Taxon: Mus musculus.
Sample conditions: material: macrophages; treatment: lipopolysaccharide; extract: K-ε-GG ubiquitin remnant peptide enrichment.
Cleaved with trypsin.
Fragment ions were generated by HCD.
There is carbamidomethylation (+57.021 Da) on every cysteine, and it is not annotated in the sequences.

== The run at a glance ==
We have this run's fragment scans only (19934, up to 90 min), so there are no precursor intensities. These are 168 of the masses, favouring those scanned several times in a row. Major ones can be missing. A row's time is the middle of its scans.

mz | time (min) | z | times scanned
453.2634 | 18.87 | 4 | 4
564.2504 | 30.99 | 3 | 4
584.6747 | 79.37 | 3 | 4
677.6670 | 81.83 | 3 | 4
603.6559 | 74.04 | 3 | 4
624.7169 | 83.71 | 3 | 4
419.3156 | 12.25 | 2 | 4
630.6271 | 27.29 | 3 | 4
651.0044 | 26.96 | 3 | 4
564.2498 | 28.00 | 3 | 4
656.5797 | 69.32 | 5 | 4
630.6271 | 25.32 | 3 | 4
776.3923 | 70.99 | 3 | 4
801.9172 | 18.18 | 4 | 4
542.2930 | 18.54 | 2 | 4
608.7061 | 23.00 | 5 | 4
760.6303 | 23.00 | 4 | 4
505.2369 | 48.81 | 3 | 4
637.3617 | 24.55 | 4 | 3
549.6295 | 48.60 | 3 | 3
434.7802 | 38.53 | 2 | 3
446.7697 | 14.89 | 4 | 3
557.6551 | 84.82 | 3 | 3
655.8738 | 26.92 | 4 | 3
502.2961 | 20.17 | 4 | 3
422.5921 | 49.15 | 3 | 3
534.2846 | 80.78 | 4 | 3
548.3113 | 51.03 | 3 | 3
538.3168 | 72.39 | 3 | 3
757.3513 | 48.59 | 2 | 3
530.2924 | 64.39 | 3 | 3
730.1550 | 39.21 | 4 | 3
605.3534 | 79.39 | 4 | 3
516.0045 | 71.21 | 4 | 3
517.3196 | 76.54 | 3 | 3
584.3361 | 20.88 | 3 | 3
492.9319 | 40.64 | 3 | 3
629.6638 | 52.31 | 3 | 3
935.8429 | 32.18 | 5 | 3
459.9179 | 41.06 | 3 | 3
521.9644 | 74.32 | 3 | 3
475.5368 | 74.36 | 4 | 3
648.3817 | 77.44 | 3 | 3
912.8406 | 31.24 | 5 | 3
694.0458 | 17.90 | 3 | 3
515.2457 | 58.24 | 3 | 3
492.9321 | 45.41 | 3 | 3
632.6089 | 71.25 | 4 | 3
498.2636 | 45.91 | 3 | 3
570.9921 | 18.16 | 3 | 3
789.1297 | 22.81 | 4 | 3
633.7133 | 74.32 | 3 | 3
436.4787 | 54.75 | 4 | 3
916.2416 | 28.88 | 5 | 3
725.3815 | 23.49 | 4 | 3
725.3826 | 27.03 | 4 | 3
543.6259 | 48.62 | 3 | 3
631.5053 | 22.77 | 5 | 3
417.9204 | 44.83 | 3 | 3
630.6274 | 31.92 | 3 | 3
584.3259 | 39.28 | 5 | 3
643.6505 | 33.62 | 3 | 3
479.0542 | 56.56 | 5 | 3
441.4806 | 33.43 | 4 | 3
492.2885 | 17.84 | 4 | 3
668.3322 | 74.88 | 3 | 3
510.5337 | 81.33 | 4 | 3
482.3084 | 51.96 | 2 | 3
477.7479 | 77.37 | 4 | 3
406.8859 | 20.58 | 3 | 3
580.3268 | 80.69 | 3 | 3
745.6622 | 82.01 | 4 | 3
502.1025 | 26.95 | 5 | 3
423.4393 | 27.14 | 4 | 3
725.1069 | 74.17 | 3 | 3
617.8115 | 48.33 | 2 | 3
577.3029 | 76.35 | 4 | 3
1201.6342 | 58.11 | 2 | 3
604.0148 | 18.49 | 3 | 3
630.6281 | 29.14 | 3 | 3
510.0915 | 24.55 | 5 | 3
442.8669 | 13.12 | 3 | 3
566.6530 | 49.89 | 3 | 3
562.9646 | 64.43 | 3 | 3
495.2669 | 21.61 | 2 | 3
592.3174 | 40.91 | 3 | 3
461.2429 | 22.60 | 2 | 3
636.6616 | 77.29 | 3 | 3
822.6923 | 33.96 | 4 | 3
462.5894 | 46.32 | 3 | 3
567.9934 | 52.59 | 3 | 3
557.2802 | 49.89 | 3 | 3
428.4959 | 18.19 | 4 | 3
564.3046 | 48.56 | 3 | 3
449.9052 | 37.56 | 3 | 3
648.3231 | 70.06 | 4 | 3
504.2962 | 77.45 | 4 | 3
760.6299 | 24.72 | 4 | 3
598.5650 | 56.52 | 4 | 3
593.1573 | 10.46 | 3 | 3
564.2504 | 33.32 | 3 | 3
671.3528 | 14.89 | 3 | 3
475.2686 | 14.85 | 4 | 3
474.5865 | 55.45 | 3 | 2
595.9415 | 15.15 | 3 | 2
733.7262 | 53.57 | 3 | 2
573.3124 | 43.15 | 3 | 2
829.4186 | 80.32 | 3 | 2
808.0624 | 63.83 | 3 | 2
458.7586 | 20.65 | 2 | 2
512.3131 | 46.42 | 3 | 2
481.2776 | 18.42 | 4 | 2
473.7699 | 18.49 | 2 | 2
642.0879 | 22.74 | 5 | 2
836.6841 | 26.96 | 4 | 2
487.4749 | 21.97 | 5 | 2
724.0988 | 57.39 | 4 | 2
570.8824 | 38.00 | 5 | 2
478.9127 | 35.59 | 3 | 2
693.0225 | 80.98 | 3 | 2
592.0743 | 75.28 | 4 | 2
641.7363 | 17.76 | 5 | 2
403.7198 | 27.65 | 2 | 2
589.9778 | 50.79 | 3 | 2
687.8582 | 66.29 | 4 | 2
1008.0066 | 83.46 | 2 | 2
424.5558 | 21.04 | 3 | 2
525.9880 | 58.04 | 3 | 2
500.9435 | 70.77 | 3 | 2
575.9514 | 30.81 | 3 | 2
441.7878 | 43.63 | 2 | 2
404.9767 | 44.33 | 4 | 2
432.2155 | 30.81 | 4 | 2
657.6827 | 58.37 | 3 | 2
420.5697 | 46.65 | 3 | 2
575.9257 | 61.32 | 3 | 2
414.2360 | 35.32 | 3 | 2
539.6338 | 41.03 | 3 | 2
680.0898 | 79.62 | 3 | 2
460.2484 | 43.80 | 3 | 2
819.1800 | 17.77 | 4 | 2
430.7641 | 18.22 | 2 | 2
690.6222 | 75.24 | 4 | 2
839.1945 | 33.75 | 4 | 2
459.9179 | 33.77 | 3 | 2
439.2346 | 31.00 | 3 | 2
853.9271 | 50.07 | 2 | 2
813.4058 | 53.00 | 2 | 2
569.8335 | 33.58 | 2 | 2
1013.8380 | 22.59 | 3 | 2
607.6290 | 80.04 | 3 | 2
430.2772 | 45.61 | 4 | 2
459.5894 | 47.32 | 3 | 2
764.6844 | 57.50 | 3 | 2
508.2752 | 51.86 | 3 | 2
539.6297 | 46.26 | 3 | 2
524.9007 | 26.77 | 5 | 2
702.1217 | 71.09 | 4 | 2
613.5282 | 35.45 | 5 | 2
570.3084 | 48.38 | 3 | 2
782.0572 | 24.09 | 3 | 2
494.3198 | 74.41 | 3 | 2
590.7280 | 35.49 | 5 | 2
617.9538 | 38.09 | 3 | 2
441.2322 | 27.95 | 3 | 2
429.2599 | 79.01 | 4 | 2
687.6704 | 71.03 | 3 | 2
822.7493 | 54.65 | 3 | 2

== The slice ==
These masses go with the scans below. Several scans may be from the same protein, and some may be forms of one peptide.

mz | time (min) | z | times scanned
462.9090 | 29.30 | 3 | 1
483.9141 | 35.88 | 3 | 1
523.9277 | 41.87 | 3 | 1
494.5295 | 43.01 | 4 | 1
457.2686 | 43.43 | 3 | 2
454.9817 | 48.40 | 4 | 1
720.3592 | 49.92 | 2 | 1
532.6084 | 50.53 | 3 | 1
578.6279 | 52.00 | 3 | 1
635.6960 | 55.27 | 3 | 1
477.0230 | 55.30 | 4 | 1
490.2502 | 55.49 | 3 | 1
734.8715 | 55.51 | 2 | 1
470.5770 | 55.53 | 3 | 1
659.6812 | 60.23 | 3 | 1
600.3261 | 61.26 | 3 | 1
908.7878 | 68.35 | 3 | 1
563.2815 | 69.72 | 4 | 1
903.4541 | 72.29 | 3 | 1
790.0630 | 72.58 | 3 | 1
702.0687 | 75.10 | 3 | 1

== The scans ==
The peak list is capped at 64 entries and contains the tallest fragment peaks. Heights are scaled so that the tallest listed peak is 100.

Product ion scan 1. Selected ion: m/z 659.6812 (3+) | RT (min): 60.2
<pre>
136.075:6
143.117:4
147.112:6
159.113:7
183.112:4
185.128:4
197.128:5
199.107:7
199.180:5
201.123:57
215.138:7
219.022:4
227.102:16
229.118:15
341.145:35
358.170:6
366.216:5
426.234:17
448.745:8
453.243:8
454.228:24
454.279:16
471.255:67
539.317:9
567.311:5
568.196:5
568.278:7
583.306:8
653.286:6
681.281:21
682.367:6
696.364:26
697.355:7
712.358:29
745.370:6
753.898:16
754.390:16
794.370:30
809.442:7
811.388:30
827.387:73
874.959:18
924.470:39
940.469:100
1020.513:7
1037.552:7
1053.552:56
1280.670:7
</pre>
Annotated peaks:
| m/z | ion |
|---|---|
| 147.112 | y1 +K |
| 454.279 | y4 +GHI |
| 712.358 | y6 +EE |
| 827.387 | y7 +D |
| 940.469 | y8 +L |
| 1053.552 | y9 +L |
| 1280.670 | y11 +NI |
| 753.898 | y13++ +PE |
| 874.959 | y14++ +K[GG] |
| 229.118 | b2 +DL |
| 471.255 | b3 +K[GG] |
| 697.355 | b5 +PE |
| 811.388 | b6 +N |
| 924.470 | b7 +I |
| 1037.552 | b8 +L |
| 696.364 | y12-H2O++ |
| 745.370 | y13-NH3++ |
| 453.243 | b3-H2O |
| 454.228 | b3-NH3 |
| 794.370 | b6-NH3 |
| 567.311 | b9-NH3++ |
| 201.123 | a2 |
| 199.107 | internal PE-CO |
| 227.102 | internal PE |
| 341.145 | internal PEN |
Peptide call: DLK[GG]PENILLDEEGHIK
Confidence: 0.99
Alternatives: none in contention

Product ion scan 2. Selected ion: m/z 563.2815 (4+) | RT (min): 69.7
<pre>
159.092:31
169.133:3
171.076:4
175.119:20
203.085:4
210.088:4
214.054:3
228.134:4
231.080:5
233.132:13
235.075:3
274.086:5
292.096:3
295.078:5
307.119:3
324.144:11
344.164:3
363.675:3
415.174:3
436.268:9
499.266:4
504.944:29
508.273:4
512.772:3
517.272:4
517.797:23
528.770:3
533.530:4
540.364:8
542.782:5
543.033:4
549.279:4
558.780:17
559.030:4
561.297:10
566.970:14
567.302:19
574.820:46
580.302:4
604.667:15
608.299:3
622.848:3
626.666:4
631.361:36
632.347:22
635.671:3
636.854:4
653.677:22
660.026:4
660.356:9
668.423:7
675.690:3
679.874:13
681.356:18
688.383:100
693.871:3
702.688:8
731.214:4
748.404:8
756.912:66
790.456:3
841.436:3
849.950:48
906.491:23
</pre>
Annotated peaks:
| m/z | ion |
|---|---|
| 175.119 | y1 +R |
| 436.268 | y6++ |
| 517.797 | y7++ +Y |
| 574.820 | y8++ +N |
| 631.361 | y9++ +L |
| 688.383 | y10++ +N |
| 756.912 | y11++ +H |
| 504.944 | y11+++ |
| 849.950 | y12++ +W |
| 566.970 | y12+++ |
| 906.491 | y13++ +L |
| 604.667 | y13+++ |
| 653.677 | y14+++ +M[Oxidation] |
| 702.688 | y15+++ +M[Oxidation] |
| 292.096 | b3 +GSM[Oxidation] |
| 540.364 | y4-NH3 |
| 668.423 | y5-NH3 |
| 622.848 | y9-NH3++ |
| 679.874 | y10-NH3++ |
| 748.404 | y11-NH3++ |
| 841.436 | y12-NH3++ |
| 274.086 | b3-H2O |
| 558.780 | parent-H2O++++ |
| 559.030 | parent-NH3++++ |
| 228.134 | internal NL |
| 235.075 | internal SM[Oxidation] |
| 295.078 | internal M[Oxidation]M[Oxidation] |
| 324.144 | internal WH |
| 159.092 | immonium W |
| 567.302 | y12+++ isotope |
Peptide call: GSM[Oxidation]M[Oxidation]LWHNLNYWQLLRR
Confidence: 0.99
Alternatives: none in contention

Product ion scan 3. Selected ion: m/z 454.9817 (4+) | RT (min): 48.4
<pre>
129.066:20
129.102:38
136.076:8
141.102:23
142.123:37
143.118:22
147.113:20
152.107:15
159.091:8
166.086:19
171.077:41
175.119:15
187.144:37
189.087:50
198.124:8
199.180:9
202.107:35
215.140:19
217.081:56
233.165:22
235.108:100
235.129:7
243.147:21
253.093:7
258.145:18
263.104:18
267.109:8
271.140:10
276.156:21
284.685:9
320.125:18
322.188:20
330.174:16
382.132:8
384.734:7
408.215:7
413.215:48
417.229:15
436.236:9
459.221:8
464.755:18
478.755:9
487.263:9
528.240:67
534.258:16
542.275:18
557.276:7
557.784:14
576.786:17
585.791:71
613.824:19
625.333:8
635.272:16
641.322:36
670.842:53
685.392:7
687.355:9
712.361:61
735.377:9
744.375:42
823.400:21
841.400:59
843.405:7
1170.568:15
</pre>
Annotated peaks:
| m/z | ion |
|---|---|
| 147.113 | y1 +K |
| 276.156 | y2 +E |
| 413.215 | y3 +H |
| 528.240 | y4 +D |
| 641.322 | y5 +I |
| 712.361 | y6 +A |
| 841.400 | y7 +E |
| 542.275 | y8++ +K[GG] |
| 1170.568 | y9 +S |
| 585.791 | y9++ |
| 670.842 | y11++ +GL |
| 744.375 | y12++ +F |
| 215.140 | b2 +LT |
| 534.258 | b5 +DFG |
| 129.102 | y1-H2O |
| 258.145 | y2-H2O |
| 823.400 | y7-H2O |
| 576.786 | y9-H2O++ |
| 735.377 | y12-H2O++ |
| 843.405 | y14-H2O++ |
| 459.221 | b4-H2O |
| 187.144 | a2 |
| 189.087 | internal TD-CO |
| 217.081 | internal TD |
| 235.108 | internal DF-CO |
| 253.093 | internal DH |
| 263.104 | internal DF |
| 267.109 | internal HE |
| 320.125 | internal DFG |
| 330.174 | internal SK[GG] |
| 382.132 | internal DHE |
Peptide call: LTDFGLSK[GG]EAIDHEK
Confidence: 0.99
Alternatives: none in contention

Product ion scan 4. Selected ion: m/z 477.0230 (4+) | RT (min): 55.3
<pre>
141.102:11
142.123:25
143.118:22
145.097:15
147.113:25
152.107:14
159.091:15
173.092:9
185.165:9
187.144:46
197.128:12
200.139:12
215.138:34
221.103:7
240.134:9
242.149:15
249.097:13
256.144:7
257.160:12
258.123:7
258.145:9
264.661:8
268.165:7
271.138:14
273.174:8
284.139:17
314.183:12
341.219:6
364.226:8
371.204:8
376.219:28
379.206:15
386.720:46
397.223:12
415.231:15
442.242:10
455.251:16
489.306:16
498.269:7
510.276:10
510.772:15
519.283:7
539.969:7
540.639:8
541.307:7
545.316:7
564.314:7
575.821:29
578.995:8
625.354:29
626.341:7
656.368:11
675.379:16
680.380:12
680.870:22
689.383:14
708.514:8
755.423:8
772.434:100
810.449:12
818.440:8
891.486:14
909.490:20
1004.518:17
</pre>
Annotated peaks:
| m/z | ion |
|---|---|
| 147.113 | y1 +K |
| 376.219 | y3 +TQ |
| 489.306 | y4 +I |
| 675.379 | y5 +W |
| 772.434 | y6 +P |
| 386.720 | y6++ |
| 909.490 | y7 +H |
| 455.251 | y7++ |
| 519.283 | y8++ +Q |
| 575.821 | y9++ +L |
| 625.354 | y10++ +V |
| 689.383 | y11++ +Q |
| 810.449 | y12++ +K[GG] |
| 540.639 | y12+++ |
| 564.314 | y13+++ +A |
| 215.138 | b2 +LT |
| 264.661 | b4++ +AK[GG] |
| 656.368 | b5 +Q |
| 257.160 | y2-H2O |
| 258.145 | y2-NH3 |
| 891.486 | y7-H2O |
| 510.276 | y8-H2O++ |
| 510.772 | y8-NH3++ |
| 680.380 | y11-H2O++ |
| 680.870 | y11-NH3++ |
| 197.128 | b2-H2O |
| 268.165 | b3-H2O |
| 256.144 | b4-NH3++ |
| 187.144 | a2 |
| 145.097 | internal TA-CO |
| 173.092 | internal TA |
| 242.149 | internal LQ |
| 284.139 | internal PW |
| 314.183 | internal AK[GG] |
| 341.219 | internal QVL |
| 371.204 | internal K[GG]Q |
| 379.206 | internal LQH |
| 397.223 | internal PWI |
| 415.231 | internal TAK[GG] |
| 442.242 | internal AK[GG]Q |
| 498.269 | internal PWIT |
| 541.307 | internal AK[GG]QV |
| 159.091 | immonium W |
Peptide call: LTAK[GG]QVLQHPWITQK
Confidence: 0.99
Alternatives: none in contention

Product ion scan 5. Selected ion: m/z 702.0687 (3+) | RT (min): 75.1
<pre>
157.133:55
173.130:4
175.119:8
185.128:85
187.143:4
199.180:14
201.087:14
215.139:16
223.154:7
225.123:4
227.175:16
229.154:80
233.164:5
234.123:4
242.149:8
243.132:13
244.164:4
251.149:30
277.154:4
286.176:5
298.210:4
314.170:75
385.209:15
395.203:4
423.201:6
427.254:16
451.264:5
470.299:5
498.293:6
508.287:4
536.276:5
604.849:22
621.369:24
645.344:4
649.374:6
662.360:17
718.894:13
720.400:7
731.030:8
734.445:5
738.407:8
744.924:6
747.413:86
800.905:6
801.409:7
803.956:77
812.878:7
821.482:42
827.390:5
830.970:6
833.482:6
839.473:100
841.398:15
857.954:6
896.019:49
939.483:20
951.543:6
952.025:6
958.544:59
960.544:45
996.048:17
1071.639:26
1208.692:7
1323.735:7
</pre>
Annotated peaks:
| m/z | ion |
|---|---|
| 175.119 | y1 +R |
| 451.264 | y3 +IY |
| 621.369 | y5 +GI |
| 734.445 | y6 +L |
| 821.482 | y7 +S |
| 958.544 | y8 +H |
| 1071.639 | y9 +L |
| 1208.692 | y10 +H |
| 604.849 | y10++ |
| 1323.735 | y11 +D |
| 662.360 | y11++ |
| 718.894 | y12++ +L |
| 747.413 | y13++ +G |
| 803.956 | y14++ +L |
| 839.473 | y15++ +A |
| 896.019 | y16++ +L |
| 960.544 | y17++ +E |
| 996.048 | y18++ +A |
| 185.128 | b2 +LA |
| 314.170 | b3 +E |
| 427.254 | b4 +L |
| 498.293 | b5 +A |
| 738.407 | y13-H2O++ |
| 830.970 | y15-NH3++ |
| 951.543 | y17-H2O++ |
| 952.025 | y17-NH3++ |
| 508.287 | b10-H2O++ |
| 157.133 | a2 |
| 286.176 | a3 |
| 470.299 | a5 |
| 199.180 | internal II-CO |
| 201.087 | internal AE |
| 215.139 | internal EL-CO |
| 223.154 | internal HL-CO |
| 225.123 | internal EL-H2O |
| 227.175 | internal II |
| 242.149 | internal ALG |
| 243.132 | internal EL |
| 251.149 | internal HL |
| 277.154 | internal IY |
| 298.210 | internal LAL |
| 385.209 | internal AELA |
| 395.203 | internal HSLG |
| 423.201 | internal GLDH |
Peptide call: LAELALGLDHLHSLGIIYR
Confidence: 0.99
Alternatives: none in contention

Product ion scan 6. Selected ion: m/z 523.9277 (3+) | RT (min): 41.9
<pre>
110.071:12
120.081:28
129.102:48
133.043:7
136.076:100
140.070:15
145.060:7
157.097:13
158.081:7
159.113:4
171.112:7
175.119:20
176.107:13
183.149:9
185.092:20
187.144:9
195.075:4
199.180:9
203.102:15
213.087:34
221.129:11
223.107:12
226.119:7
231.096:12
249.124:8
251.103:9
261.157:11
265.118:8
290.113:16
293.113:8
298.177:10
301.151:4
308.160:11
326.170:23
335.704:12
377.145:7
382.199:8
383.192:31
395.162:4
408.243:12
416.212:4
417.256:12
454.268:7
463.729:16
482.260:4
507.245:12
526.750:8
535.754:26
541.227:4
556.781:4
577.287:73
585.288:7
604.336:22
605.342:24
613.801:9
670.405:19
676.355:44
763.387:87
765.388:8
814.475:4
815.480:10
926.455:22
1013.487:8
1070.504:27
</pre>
Annotated peaks:
| m/z | ion |
|---|---|
| 175.119 | y1 +R |
| 417.256 | y2 +K[GG] |
| 577.287 | y3 +C |
| 676.355 | y4 +V |
| 763.387 | y5 +S |
| 382.199 | y5++ |
| 926.455 | y6 +Y |
| 463.729 | y6++ |
| 1013.487 | y7 +S |
| 507.245 | y7++ |
| 1070.504 | y8 +G |
| 535.754 | y8++ |
| 585.288 | y9++ +V |
| 613.801 | y10++ +G |
| 231.096 | b2 +ET |
| 526.750 | y8-H2O++ |
| 213.087 | b2-H2O |
| 326.170 | b3-H2O |
| 383.192 | b4-H2O |
| 482.260 | b5-H2O |
| 203.102 | a2 |
| 129.102 | internal GV-CO |
| 145.060 | internal GS |
| 157.097 | internal GV |
| 171.112 | internal IG |
| 223.107 | internal SY-CO |
| 251.103 | internal SY |
| 301.151 | internal GVGS |
| 133.043 | immonium C(cam) |
| 136.076 | immonium Y |
Peptide call: ETIGVGSYSVCK[GG]R
Confidence: 0.99
Alternatives: none in contention

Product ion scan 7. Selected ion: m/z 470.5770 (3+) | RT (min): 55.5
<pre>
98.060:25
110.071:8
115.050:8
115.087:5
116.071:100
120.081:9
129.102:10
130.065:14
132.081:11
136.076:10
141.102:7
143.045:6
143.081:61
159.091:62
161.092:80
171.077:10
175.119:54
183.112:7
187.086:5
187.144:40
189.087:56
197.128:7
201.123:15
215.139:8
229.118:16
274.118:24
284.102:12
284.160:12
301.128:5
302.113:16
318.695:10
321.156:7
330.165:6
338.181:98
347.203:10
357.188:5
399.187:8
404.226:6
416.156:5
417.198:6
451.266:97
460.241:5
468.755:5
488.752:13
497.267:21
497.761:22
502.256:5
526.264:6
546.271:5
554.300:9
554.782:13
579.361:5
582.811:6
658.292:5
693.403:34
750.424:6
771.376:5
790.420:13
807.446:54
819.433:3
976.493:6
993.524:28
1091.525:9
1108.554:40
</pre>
Annotated peaks:
| m/z | ion |
|---|---|
| 175.119 | y1 +R |
| 338.181 | y2 +Y |
| 451.266 | y3 +L |
| 693.403 | y4 +K[GG] |
| 347.203 | y4++ |
| 807.446 | y5 +N |
| 404.226 | y5++ |
| 993.524 | y6 +W |
| 497.267 | y6++ |
| 1108.554 | y7 +D |
| 554.782 | y7++ |
| 189.087 | b2 +ST |
| 417.198 | b4 +ID |
| 321.156 | y2-NH3 |
| 790.420 | y5-NH3 |
| 976.493 | y6-NH3 |
| 488.752 | y6-NH3++ |
| 1091.525 | y7-NH3 |
| 546.271 | y7-NH3++ |
| 171.077 | b2-H2O |
| 284.160 | b3-H2O |
| 399.187 | b4-H2O |
| 161.092 | a2 |
| 187.144 | internal TI-CO |
| 197.128 | internal TI-H2O |
| 201.123 | internal ID-CO |
| 215.139 | internal TI |
| 229.118 | internal ID |
| 274.118 | internal DW-CO |
| 301.128 | internal WN |
| 302.113 | internal DW |
| 330.165 | internal TID |
| 357.188 | internal NK[GG] |
| 416.156 | internal DWN |
| 658.292 | internal DWNK[GG] |
| 136.076 | immonium Y |
| 159.091 | immonium W |
Peptide call: STIDWNK[GG]LYR
Confidence: 0.99
Alternatives: none in contention

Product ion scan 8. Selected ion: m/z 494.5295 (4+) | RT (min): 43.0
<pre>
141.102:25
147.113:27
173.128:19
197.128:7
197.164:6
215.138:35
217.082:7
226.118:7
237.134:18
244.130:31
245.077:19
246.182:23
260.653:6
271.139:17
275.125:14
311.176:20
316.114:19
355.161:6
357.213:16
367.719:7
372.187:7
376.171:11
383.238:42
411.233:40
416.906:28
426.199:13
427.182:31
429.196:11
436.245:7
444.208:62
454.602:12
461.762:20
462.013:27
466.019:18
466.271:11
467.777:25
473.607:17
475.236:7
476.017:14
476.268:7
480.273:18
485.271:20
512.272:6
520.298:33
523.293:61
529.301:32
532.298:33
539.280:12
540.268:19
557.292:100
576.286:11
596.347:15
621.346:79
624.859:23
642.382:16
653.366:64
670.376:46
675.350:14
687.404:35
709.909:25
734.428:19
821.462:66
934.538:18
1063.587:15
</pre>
Annotated peaks:
| m/z | ion |
|---|---|
| 147.113 | y1 +K |
| 246.182 | y2 +V |
| 383.238 | y3 +H |
| 520.298 | y4 +H |
| 260.653 | y4++ |
| 621.346 | y5 +T |
| 311.176 | y5++ |
| 734.428 | y6 +I |
| 367.719 | y6++ |
| 821.462 | y7 +S |
| 411.233 | y7++ |
| 934.538 | y8 +I |
| 467.777 | y8++ |
| 1063.587 | y9 +E |
| 532.298 | y9++ |
| 653.366 | y10++ +K[GG] |
| 709.909 | y11++ +L |
| 473.607 | y11+++ |
| 244.130 | b2 +KD |
| 444.208 | b4 +EA |
| 557.292 | b5 +I |
| 670.376 | b6 +L |
| 523.293 | y9-H2O++ |
| 226.118 | b2-H2O |
| 355.161 | b3-H2O |
| 426.199 | b4-H2O |
| 427.182 | b4-NH3 |
| 539.280 | b5-H2O |
| 540.268 | b5-NH3 |
| 512.272 | b8-H2O++ |
| 529.301 | a5 |
| 642.382 | a6 |
| 197.128 | internal IT-H2O |
| 215.138 | internal IT |
| 217.082 | internal DE-CO |
| 237.134 | internal HV |
| 245.077 | internal DE |
| 275.125 | internal HH |
| 316.114 | internal DEA |
| 372.187 | internal K[GG]E |
| 376.171 | internal THH |
| 429.196 | internal DEAI |
| 485.271 | internal LK[GG]E |
Peptide call: KDEAILK[GG]EISITHHVK
Confidence: 0.99
Alternatives: none in contention

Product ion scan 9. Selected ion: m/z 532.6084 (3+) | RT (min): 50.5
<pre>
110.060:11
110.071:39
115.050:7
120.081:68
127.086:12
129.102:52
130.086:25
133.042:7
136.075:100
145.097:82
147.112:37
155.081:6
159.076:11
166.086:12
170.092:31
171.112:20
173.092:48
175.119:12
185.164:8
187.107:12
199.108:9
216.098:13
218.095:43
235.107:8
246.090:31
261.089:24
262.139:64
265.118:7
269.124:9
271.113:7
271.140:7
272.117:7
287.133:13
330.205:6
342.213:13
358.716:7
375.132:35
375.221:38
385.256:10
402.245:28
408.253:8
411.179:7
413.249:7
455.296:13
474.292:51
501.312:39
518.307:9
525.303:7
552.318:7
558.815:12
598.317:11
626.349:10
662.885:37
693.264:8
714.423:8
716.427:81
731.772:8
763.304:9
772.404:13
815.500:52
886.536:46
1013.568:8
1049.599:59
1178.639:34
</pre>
Annotated peaks:
| m/z | ion |
|---|---|
| 147.112 | y1 +K |
| 262.139 | y2 +D |
| 375.221 | y3 +I |
| 474.292 | y4 +V |
| 716.427 | y5 +K[GG] |
| 358.716 | y5++ |
| 815.500 | y6 +V |
| 408.253 | y6++ |
| 886.536 | y7 +A |
| 1049.599 | y8 +Y |
| 525.303 | y8++ |
| 1178.639 | y9 +E |
| 173.092 | b2 +AT |
| 287.133 | b3 +N |
| 129.102 | y1-H2O |
| 130.086 | y1-NH3 |
| 155.081 | b2-H2O |
| 269.124 | b3-H2O |
| 763.304 | b7-H2O |
| 145.097 | a2 |
| 171.112 | internal AV |
| 216.098 | internal TN |
| 218.095 | internal NM-CO |
| 235.107 | internal YA |
| 246.090 | internal NM |
| 261.089 | internal ME |
| 342.213 | internal VK[GG] |
| 375.132 | internal NME |
| 413.249 | internal AVK[GG] |
| 455.296 | internal K[GG]VI |
| 136.075 | immonium Y |
Peptide call: ATNMEYAVK[GG]VIDK
Confidence: 0.99
Alternatives: none in contention

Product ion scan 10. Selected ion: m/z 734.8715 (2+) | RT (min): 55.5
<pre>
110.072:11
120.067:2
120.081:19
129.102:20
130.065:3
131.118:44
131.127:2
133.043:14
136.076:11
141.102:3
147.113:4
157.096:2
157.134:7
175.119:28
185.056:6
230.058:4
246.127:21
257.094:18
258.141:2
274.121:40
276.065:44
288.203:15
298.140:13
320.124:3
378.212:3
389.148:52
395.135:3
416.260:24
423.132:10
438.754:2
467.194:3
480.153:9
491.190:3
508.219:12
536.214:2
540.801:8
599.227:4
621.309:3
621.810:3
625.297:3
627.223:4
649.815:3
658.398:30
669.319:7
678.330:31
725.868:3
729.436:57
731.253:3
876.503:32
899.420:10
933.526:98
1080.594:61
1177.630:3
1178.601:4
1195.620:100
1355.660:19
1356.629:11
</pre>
Annotated peaks:
| m/z | ion |
|---|---|
| 175.119 | y1 +R |
| 288.203 | y2 +L |
| 416.260 | y3 +Q |
| 658.398 | y4 +K[GG] |
| 729.436 | y5 +A |
| 876.503 | y6 +F |
| 438.754 | y6++ |
| 933.526 | y7 +G |
| 1080.594 | y8 +F |
| 540.801 | y8++ |
| 1195.620 | y9 +D |
| 1355.660 | y10 +C |
| 678.330 | y10++ |
| 274.121 | b2 +IC |
| 389.148 | b3 +D |
| 536.214 | b4 +F |
| 1178.601 | y9-NH3 |
| 669.319 | y10-H2O++ |
| 246.127 | a2 |
| 508.219 | a4 |
| 725.868 | parent-H2O++ |
| 276.065 | internal CD |
| 320.124 | internal DFG |
| 423.132 | internal CDF |
| 467.194 | internal DFGF |
| 480.153 | internal CDFG |
| 120.081 | immonium F |
| 133.043 | immonium C(cam) |
Peptide call: ICDFGFAK[GG]QLR
Confidence: 0.99
Alternatives: none in contention

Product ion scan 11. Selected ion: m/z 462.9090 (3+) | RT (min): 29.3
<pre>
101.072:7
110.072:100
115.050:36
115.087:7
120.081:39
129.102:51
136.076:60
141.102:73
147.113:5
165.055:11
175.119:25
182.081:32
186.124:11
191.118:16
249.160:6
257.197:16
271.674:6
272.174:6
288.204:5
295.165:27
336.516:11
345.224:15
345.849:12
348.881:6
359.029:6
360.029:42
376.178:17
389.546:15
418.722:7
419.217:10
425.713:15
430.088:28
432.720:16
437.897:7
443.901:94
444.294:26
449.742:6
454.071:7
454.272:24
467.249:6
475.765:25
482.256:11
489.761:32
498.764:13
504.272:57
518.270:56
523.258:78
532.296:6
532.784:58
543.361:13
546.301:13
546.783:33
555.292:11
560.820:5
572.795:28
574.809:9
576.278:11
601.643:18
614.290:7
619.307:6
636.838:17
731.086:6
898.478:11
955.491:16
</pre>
Annotated peaks:
| m/z | ion |
|---|---|
| 182.081 | y1 +Y |
| 295.165 | y2 +L |
| 576.278 | y5 +SGH |
| 523.258 | y9++ |
| 572.795 | y10++ +V |
| 898.478 | b7 |
| 449.742 | b7++ |
| 955.491 | b8 +G |
| 546.783 | b9++ +H |
| 110.072 | immonium H |
| 136.076 | immonium Y |
Peptide call: K[GG]VTRPDSGHLY
Confidence: 0.99
Alternatives: none in contention

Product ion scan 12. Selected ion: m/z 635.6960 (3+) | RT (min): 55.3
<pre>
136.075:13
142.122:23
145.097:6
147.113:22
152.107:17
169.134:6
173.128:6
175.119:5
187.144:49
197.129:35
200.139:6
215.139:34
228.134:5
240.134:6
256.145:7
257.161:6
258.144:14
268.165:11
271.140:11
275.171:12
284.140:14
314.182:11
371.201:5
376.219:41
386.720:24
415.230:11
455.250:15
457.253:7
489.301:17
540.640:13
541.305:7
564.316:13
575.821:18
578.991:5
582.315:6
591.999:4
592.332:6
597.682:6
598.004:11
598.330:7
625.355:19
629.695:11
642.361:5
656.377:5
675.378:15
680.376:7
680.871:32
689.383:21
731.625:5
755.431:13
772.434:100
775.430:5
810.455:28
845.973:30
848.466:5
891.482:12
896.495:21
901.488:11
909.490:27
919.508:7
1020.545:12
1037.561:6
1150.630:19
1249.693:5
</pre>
Same neutral mass as scan 4, in a different charge state and at about the same time. Shared peaks include that scan's y7, y7++, y9++, y10++, y11++, y12++, y12+++ and y13+++.
Annotated peaks:
| m/z | ion |
|---|---|
| 147.113 | y1 +K |
| 275.171 | y2 +Q |
| 376.219 | y3 +T |
| 489.301 | y4 +I |
| 675.378 | y5 +W |
| 772.434 | y6 +P |
| 386.720 | y6++ |
| 909.490 | y7 +H |
| 455.250 | y7++ |
| 1037.561 | y8 +Q |
| 1150.630 | y9 +L |
| 575.821 | y9++ |
| 1249.693 | y10 +V |
| 625.355 | y10++ |
| 689.383 | y11++ +Q |
| 810.455 | y12++ +K[GG] |
| 540.640 | y12+++ |
| 845.973 | y13++ +A |
| 564.316 | y13+++ |
| 896.495 | y14++ +T |
| 598.004 | y14+++ |
| 215.139 | b2 +LT |
| 656.377 | b5 +AK[GG]Q |
| 755.431 | b6 +V |
| 257.161 | y2-H2O |
| 258.144 | y2-NH3 |
| 891.482 | y7-H2O |
| 680.376 | y11-H2O++ |
| 680.871 | y11-NH3++ |
| 197.129 | b2-H2O |
| 268.165 | b3-H2O |
| 256.145 | b4-NH3++ |
| 187.144 | a2 |
| 629.695 | parent-H2O+++ |
| 200.139 | internal QV-CO |
| 228.134 | internal QV |
| 284.140 | internal PW |
| 314.182 | internal AK[GG] |
| 371.201 | internal K[GG]Q |
| 415.230 | internal TAK[GG] |
| 541.305 | internal AK[GG]QV |
Peptide call: LTAK[GG]QVLQHPWITQK
Confidence: 0.99
Alternatives: none in contention

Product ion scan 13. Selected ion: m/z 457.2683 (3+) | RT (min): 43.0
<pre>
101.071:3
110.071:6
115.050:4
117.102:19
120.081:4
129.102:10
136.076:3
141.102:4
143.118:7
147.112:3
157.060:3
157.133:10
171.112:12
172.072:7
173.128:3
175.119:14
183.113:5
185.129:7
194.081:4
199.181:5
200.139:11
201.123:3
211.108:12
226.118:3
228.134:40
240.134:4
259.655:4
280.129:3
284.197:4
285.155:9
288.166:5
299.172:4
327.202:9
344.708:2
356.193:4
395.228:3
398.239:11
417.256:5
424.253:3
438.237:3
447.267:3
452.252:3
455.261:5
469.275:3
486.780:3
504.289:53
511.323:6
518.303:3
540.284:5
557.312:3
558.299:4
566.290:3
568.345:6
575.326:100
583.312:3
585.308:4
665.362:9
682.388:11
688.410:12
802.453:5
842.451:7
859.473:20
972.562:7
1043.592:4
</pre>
Annotated peaks:
| m/z | ion |
|---|---|
| 175.119 | y1 +R |
| 417.256 | y2 +K[GG] |
| 504.289 | y3 +S |
| 575.326 | y4 +A |
| 288.166 | y4++ |
| 688.410 | y5 +I |
| 344.708 | y5++ |
| 802.453 | y6 +N |
| 859.473 | y7 +G |
| 972.562 | y8 +L |
| 486.780 | y8++ |
| 1043.592 | y9 +A |
| 228.134 | b2 +VQ |
| 327.202 | b3 +V |
| 398.239 | b4 +A |
| 511.323 | b5 +L |
| 568.345 | b6 +G |
| 682.388 | b7 +N |
| 557.312 | y4-H2O |
| 558.299 | y4-NH3 |
| 842.451 | y7-NH3 |
| 211.108 | b2-NH3 |
| 665.362 | b7-NH3 |
| 200.139 | a2 |
| 143.118 | internal VA-CO |
| 157.133 | internal AL-CO |
| 171.112 | internal VA |
| 172.072 | internal GN |
| 185.129 | internal AL |
| 284.197 | internal VAL |
| 285.155 | internal LGN |
| 299.172 | internal QVA |
| 356.193 | internal ALGN |
| 101.071 | immonium Q |
Peptide call: VQVALGNIASK[GG]R
Confidence: 0.99
Alternatives: none in contention

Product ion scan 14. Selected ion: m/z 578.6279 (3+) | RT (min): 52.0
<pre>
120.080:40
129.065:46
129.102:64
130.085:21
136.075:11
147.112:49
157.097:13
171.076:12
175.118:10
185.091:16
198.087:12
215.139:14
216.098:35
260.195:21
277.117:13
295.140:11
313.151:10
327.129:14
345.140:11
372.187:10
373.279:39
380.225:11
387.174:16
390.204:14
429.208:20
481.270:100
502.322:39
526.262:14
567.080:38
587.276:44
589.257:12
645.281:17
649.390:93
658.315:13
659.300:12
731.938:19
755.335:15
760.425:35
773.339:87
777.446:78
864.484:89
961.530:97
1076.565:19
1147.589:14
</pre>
Annotated peaks:
| m/z | ion |
|---|---|
| 147.112 | y1 +K |
| 260.195 | y2 +L |
| 373.279 | y3 +L |
| 502.322 | y4 +E |
| 649.390 | y5 +F |
| 777.446 | y6 +Q |
| 864.484 | y7 +S |
| 961.530 | y8 +P |
| 481.270 | y8++ |
| 1076.565 | y9 +D |
| 1147.589 | y10 +A |
| 129.065 | b2 +AG |
| 216.098 | b3 +S |
| 345.140 | b4 +E |
| 587.276 | b5 +K[GG] |
| 658.315 | b6 +A |
| 773.339 | b7 +D |
| 387.174 | b7++ |
| 129.102 | y1-H2O |
| 130.085 | y1-NH3 |
| 760.425 | y6-NH3 |
| 380.225 | y6-H2O++ |
| 198.087 | b3-H2O |
| 327.129 | b4-H2O |
| 755.335 | b7-H2O |
| 157.097 | internal PS-CO |
| 185.091 | internal PS |
| 277.117 | internal FE |
| 295.140 | internal PSQ-H2O |
| 313.151 | internal PSQ |
| 372.187 | internal EK[GG] |
| 390.204 | internal FEL |
| 429.208 | internal K[GG]AD |
| 526.262 | internal K[GG]ADP |
| 589.257 | internal PSQFE |
| 120.080 | immonium F |
Peptide call: AGSEK[GG]ADPSQFELLK
Confidence: 0.99
Alternatives: none in contention

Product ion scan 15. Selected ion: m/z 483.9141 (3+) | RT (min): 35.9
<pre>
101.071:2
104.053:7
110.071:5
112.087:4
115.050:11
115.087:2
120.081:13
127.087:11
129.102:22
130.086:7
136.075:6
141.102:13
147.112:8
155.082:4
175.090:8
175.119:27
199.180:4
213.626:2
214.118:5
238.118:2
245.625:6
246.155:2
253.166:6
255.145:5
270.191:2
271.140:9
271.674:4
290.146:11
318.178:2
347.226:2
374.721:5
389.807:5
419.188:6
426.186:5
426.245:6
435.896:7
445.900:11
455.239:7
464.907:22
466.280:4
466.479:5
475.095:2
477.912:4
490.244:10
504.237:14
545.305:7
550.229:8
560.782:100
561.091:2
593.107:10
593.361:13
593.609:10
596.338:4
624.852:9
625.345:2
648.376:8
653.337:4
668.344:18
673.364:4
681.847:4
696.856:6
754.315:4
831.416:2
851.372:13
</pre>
Annotated peaks:
| m/z | ion |
|---|---|
| 175.119 | y1 +R |
| 290.146 | y2 +D |
| 419.188 | y3 +E |
| 550.229 | y4 +M |
| 754.315 | y6 +GF |
| 851.372 | y7 +P |
| 426.186 | y7++ |
| 504.237 | y8++ +R |
| 560.782 | y9++ +L |
| 681.847 | y10++ +K[GG] |
| 477.912 | parent-H2O+++ |
| 104.053 | immonium M |
| 112.087 | immonium R-NH3 |
| 120.081 | immonium F |
Peptide call: SK[GG]LRPGFMEDR
Confidence: 0.99
Alternatives: none in contention

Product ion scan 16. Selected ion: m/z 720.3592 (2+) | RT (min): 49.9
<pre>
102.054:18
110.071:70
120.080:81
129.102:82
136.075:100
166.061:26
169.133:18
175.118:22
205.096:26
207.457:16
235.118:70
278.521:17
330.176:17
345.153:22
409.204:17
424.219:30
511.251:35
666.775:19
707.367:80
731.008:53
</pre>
Annotated peaks: no ion series assigned
Peptide call: no reliable match

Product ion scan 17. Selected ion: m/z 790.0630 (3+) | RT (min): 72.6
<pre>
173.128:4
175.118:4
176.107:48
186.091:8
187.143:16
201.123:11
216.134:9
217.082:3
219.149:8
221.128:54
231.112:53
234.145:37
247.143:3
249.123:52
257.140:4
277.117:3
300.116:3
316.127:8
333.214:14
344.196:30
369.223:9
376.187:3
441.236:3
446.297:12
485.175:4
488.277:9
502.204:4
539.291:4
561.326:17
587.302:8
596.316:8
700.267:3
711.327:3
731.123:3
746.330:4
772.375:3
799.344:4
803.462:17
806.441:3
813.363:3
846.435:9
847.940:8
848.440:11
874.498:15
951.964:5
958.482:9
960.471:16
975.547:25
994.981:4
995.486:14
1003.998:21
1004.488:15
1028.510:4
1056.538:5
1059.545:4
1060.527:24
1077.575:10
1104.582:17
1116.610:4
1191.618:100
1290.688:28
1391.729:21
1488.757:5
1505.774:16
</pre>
Annotated peaks:
| m/z | ion |
|---|---|
| 234.145 | y2 +SK |
| 333.214 | y3 +V |
| 446.297 | y4 +L |
| 561.326 | y5 +D |
| 803.462 | y6 +K[GG] |
| 874.498 | y7 +A |
| 975.547 | y8 +T |
| 488.277 | y8++ |
| 1104.582 | y9 +E |
| 1191.618 | y10 +S |
| 596.316 | y10++ |
| 1290.688 | y11 +V |
| 1391.729 | y12 +T |
| 1505.774 | y13 +N |
| 846.435 | y14++ +W |
| 960.471 | y17++ +GGN |
| 1003.998 | y18++ +S |
| 1060.527 | y19++ +L |
| 249.123 | b2 +FT |
| 216.134 | y2-H2O |
| 587.302 | y10-H2O++ |
| 1488.757 | y13-NH3 |
| 951.964 | y17-NH3++ |
| 994.981 | y18-H2O++ |
| 995.486 | y18-NH3++ |
| 231.112 | b2-H2O |
| 344.196 | b3-H2O |
| 221.128 | a2 |
| 173.128 | internal LS-CO |
| 201.123 | internal LS |
| 217.082 | internal SE |
| 316.127 | internal SGGN |
Peptide call: FTLSGGNWNTVSETAK[GG]DLVSK
Confidence: 0.99
Alternatives: none in contention

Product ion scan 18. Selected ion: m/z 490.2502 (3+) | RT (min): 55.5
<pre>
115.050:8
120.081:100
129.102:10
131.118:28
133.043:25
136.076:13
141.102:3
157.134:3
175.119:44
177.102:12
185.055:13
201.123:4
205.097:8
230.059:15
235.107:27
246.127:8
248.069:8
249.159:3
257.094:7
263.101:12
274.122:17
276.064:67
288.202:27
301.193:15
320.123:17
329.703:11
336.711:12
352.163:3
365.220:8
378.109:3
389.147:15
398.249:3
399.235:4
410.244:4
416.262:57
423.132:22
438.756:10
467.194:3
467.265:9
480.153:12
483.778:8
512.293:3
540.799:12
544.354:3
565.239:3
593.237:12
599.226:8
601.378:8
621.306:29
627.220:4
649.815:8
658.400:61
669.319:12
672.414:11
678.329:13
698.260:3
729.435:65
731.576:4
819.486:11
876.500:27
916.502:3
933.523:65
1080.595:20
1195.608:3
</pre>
The same neutral mass as scan 10, at another charge and at about the same time. The peaks in common include that scan's y5, y6, y6++, y7, y8, y8++, y9 and y10++.
Annotated peaks:
| m/z | ion |
|---|---|
| 175.119 | y1 +R |
| 288.202 | y2 +L |
| 416.262 | y3 +Q |
| 658.400 | y4 +K[GG] |
| 329.703 | y4++ |
| 729.435 | y5 +A |
| 365.220 | y5++ |
| 876.500 | y6 +F |
| 438.756 | y6++ |
| 933.523 | y7 +G |
| 467.265 | y7++ |
| 1080.595 | y8 +F |
| 540.799 | y8++ |
| 1195.608 | y9 +D |
| 678.329 | y10++ +C |
| 274.122 | b2 +IC |
| 389.147 | b3 +D |
| 593.237 | b5 +FG |
| 398.249 | y3-H2O |
| 399.235 | y3-NH3 |
| 916.502 | y7-NH3 |
| 669.319 | y10-H2O++ |
| 246.127 | a2 |
| 565.239 | a5 |
| 177.102 | internal FG-CO |
| 205.097 | internal FG |
| 235.107 | internal DF-CO |
| 248.069 | internal CD-CO |
| 263.101 | internal DF |
| 276.064 | internal CD |
| 320.123 | internal DFG |
| 352.163 | internal FGF |
| 423.132 | internal CDF |
| 467.194 | internal DFGF |
| 480.153 | internal CDFG |
| 120.081 | immonium F |
| 133.043 | immonium C(cam) |
Peptide call: ICDFGFAK[GG]QLR
Confidence: 0.99
Alternatives: none in contention

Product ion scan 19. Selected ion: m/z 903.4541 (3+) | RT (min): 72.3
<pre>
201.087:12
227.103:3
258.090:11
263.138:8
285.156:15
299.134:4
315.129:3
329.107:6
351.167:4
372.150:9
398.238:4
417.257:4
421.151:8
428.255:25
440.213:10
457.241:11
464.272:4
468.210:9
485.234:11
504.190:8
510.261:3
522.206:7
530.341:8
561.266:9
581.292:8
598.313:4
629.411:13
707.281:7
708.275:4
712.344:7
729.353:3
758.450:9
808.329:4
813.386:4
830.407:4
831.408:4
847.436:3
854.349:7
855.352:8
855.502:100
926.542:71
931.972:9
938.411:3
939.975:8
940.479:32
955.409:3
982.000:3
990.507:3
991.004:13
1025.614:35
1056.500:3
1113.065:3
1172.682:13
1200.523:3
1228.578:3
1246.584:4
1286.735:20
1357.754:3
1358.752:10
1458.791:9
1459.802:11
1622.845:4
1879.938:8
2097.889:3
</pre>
Annotated peaks:
| m/z | ion |
|---|---|
| 417.257 | y2 +K[GG]R |
| 530.341 | y3 +L |
| 629.411 | y4 +V |
| 758.450 | y5 +E |
| 855.502 | y6 +P |
| 428.255 | y6++ |
| 926.542 | y7 +A |
| 1025.614 | y8 +V |
| 1172.682 | y9 +F |
| 1286.735 | y10 +N |
| 1357.754 | y11 +A |
| 1458.791 | y12 +T |
| 939.975 | y15++ +PCY |
| 990.507 | y16++ +T |
| 201.087 | b2 +AE |
| 315.129 | b3 +N |
| 372.150 | b4 +G |
| 485.234 | b5 +L |
| 598.313 | b6 +L |
| 729.353 | b7 +M |
| 830.407 | b8 +T |
| 982.000 | y16-NH3++ |
| 468.210 | b5-NH3 |
| 581.292 | b6-NH3 |
| 712.344 | b7-NH3 |
| 813.386 | b8-NH3 |
| 457.241 | a5 |
| 227.103 | internal PE |
| 258.090 | internal PC |
| 285.156 | internal NGL |
| 398.238 | internal NGLL |
| 421.151 | internal PCY |
| 707.281 | internal PCYTAN |
| 1459.802 | y12 isotope |
Peptide call: AENGLLMTPCYTANFVAPEVLK[GG]R
Confidence: 0.99
Alternatives: none in contention

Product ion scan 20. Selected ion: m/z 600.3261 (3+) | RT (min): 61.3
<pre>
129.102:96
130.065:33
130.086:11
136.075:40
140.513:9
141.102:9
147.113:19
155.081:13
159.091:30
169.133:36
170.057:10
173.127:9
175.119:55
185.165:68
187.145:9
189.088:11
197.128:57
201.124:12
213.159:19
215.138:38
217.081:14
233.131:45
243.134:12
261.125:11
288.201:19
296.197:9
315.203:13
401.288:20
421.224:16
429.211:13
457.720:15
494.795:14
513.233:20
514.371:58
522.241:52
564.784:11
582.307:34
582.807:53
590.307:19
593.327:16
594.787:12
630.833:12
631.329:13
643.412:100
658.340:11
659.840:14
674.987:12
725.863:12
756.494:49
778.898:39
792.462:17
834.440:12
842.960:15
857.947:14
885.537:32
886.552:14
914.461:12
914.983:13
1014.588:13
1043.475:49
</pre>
Annotated peaks:
| m/z | ion |
|---|---|
| 175.119 | y1 +R |
| 288.201 | y2 +L |
| 401.288 | y3 +L |
| 514.371 | y4 +I |
| 643.412 | y5 +E |
| 756.494 | y6 +I |
| 885.537 | y7 +E |
| 1014.588 | y8 +E |
| 457.720 | b7++ |
| 1043.475 | b8 +E |
| 522.241 | b8++ |
| 513.233 | b8-H2O++ |
Peptide call: SK[GG]RDPSEEIEILLR
Confidence: 0.99
Alternatives: none in contention

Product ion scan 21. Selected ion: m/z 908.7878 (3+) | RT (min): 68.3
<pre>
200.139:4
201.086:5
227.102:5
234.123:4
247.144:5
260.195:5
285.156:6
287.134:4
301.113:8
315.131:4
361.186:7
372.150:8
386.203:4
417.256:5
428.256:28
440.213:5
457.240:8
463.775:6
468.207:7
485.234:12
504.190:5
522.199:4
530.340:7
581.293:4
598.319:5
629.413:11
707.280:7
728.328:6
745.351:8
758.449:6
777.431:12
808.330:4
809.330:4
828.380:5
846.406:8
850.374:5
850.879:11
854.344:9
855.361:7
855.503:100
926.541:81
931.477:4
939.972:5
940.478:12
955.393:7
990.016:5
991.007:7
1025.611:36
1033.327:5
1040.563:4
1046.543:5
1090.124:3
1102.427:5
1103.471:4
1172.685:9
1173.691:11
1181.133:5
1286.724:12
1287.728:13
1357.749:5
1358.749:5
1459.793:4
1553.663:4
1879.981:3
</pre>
Relative to scan 19, the neutral mass is about 16.00 Da heavier. The peaks in common include scan 19's y6, y6++, y7, y8, y9, y10, y11 and y15++. Shifted by that mass: scan 19's b7 to 745.351, b8 to 846.406.
Annotated peaks:
| m/z | ion |
|---|---|
| 417.256 | y2 +K[GG]R |
| 530.340 | y3 +L |
| 629.413 | y4 +V |
| 758.449 | y5 +E |
| 855.503 | y6 +P |
| 428.256 | y6++ |
| 926.541 | y7 +A |
| 463.775 | y7++ |
| 1025.611 | y8 +V |
| 1172.685 | y9 +F |
| 1286.724 | y10 +N |
| 1357.749 | y11 +A |
| 939.972 | y15++ |
| 201.086 | b2 +AE |
| 315.131 | b3 +N |
| 372.150 | b4 +G |
| 485.234 | b5 +L |
| 598.319 | b6 +L |
| 745.351 | b7 +M[Oxidation] |
| 846.406 | b8 +T |
| 1103.471 | b10 +PC |
| 931.477 | y15-NH3++ |
| 468.207 | b5-NH3 |
| 581.293 | b6-NH3 |
| 728.328 | b7-NH3 |
| 828.380 | b8-H2O |
| 287.134 | a3 |
| 457.240 | a5 |
| 227.102 | internal PE |
| 247.144 | internal FV |
| 285.156 | internal NGL |
| 301.113 | internal ENG |
| 361.186 | internal NFV |
| 522.199 | internal TPCY |
| 707.280 | internal PCYTAN |
| 1173.691 | y9 isotope |
| 1287.728 | y10 isotope |
| 1358.749 | y11 isotope |
Peptide call: AENGLLM[Oxidation]TPCYTANFVAPEVLK[GG]R
Confidence: 0.99
Alternatives: none in contention

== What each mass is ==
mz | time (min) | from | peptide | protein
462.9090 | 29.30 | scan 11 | K[GG]VTRPDSGHLY | Rps6ka1
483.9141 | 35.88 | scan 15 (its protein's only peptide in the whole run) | SK[GG]LRPGFMEDR | Znf326 (rests on one peptide)
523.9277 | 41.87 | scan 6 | ETIGVGSYSVCK[GG]R | Rps6ka1
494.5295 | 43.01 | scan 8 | KDEAILK[GG]EISITHHVK | Rps6ka1
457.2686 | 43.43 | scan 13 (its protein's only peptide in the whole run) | VQVALGNIASK[GG]R | Dctn3 (rests on one peptide)
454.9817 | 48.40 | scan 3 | LTDFGLSK[GG]EAIDHEK | Rps6ka1
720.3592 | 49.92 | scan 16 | unknown | -
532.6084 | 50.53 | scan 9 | ATNMEYAVK[GG]VIDK | Rps6ka1
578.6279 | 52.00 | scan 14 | AGSEK[GG]ADPSQFELLK | Rps6ka1
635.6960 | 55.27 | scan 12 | LTAK[GG]QVLQHPWITQK | Rps6ka1
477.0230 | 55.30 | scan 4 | LTAK[GG]QVLQHPWITQK | Rps6ka1
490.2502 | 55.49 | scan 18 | ICDFGFAK[GG]QLR | Rps6ka1 (or a close relative)
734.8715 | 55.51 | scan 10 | ICDFGFAK[GG]QLR | Rps6ka1 (or a close relative)
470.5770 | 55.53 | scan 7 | STIDWNK[GG]LYR | Rps6ka1 (or a close relative)
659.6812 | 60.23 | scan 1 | DLK[GG]PENILLDEEGHIK | Rps6ka1 (or a close relative)
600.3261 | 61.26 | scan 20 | SK[GG]RDPSEEIEILLR | Rps6ka1 (or a close relative)
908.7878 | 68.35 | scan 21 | AENGLLM[Oxidation]TPCYTANFVAPEVLK[GG]R | Rps6ka1 (or a close relative)
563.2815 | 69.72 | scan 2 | GSM[Oxidation]M[Oxidation]LWHNLNYWQLLRR | Crot
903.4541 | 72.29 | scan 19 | AENGLLMTPCYTANFVAPEVLK[GG]R | Rps6ka1 (or a close relative)
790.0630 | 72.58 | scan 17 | FTLSGGNWNTVSETAK[GG]DLVSK | Rps6ka1
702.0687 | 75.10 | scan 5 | LAELALGLDHLHSLGIIYR | Rps6ka1

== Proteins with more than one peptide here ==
- Scans 1, 3, 4, 5, 6, 7, 8, 9, 10, 11, 12, 14, 17, 18, 19, 20 and 21: 14 peptides of Ribosomal protein S6 kinase alpha-1 (Rps6ka1, P18653). These scans cover residues 36-66, 81-91, 168-217, 311-320, 411-423, 428-454, 544-577, 623-643 and 653-667 of its 724 residues. 5 of the peptides could also come from a close relative.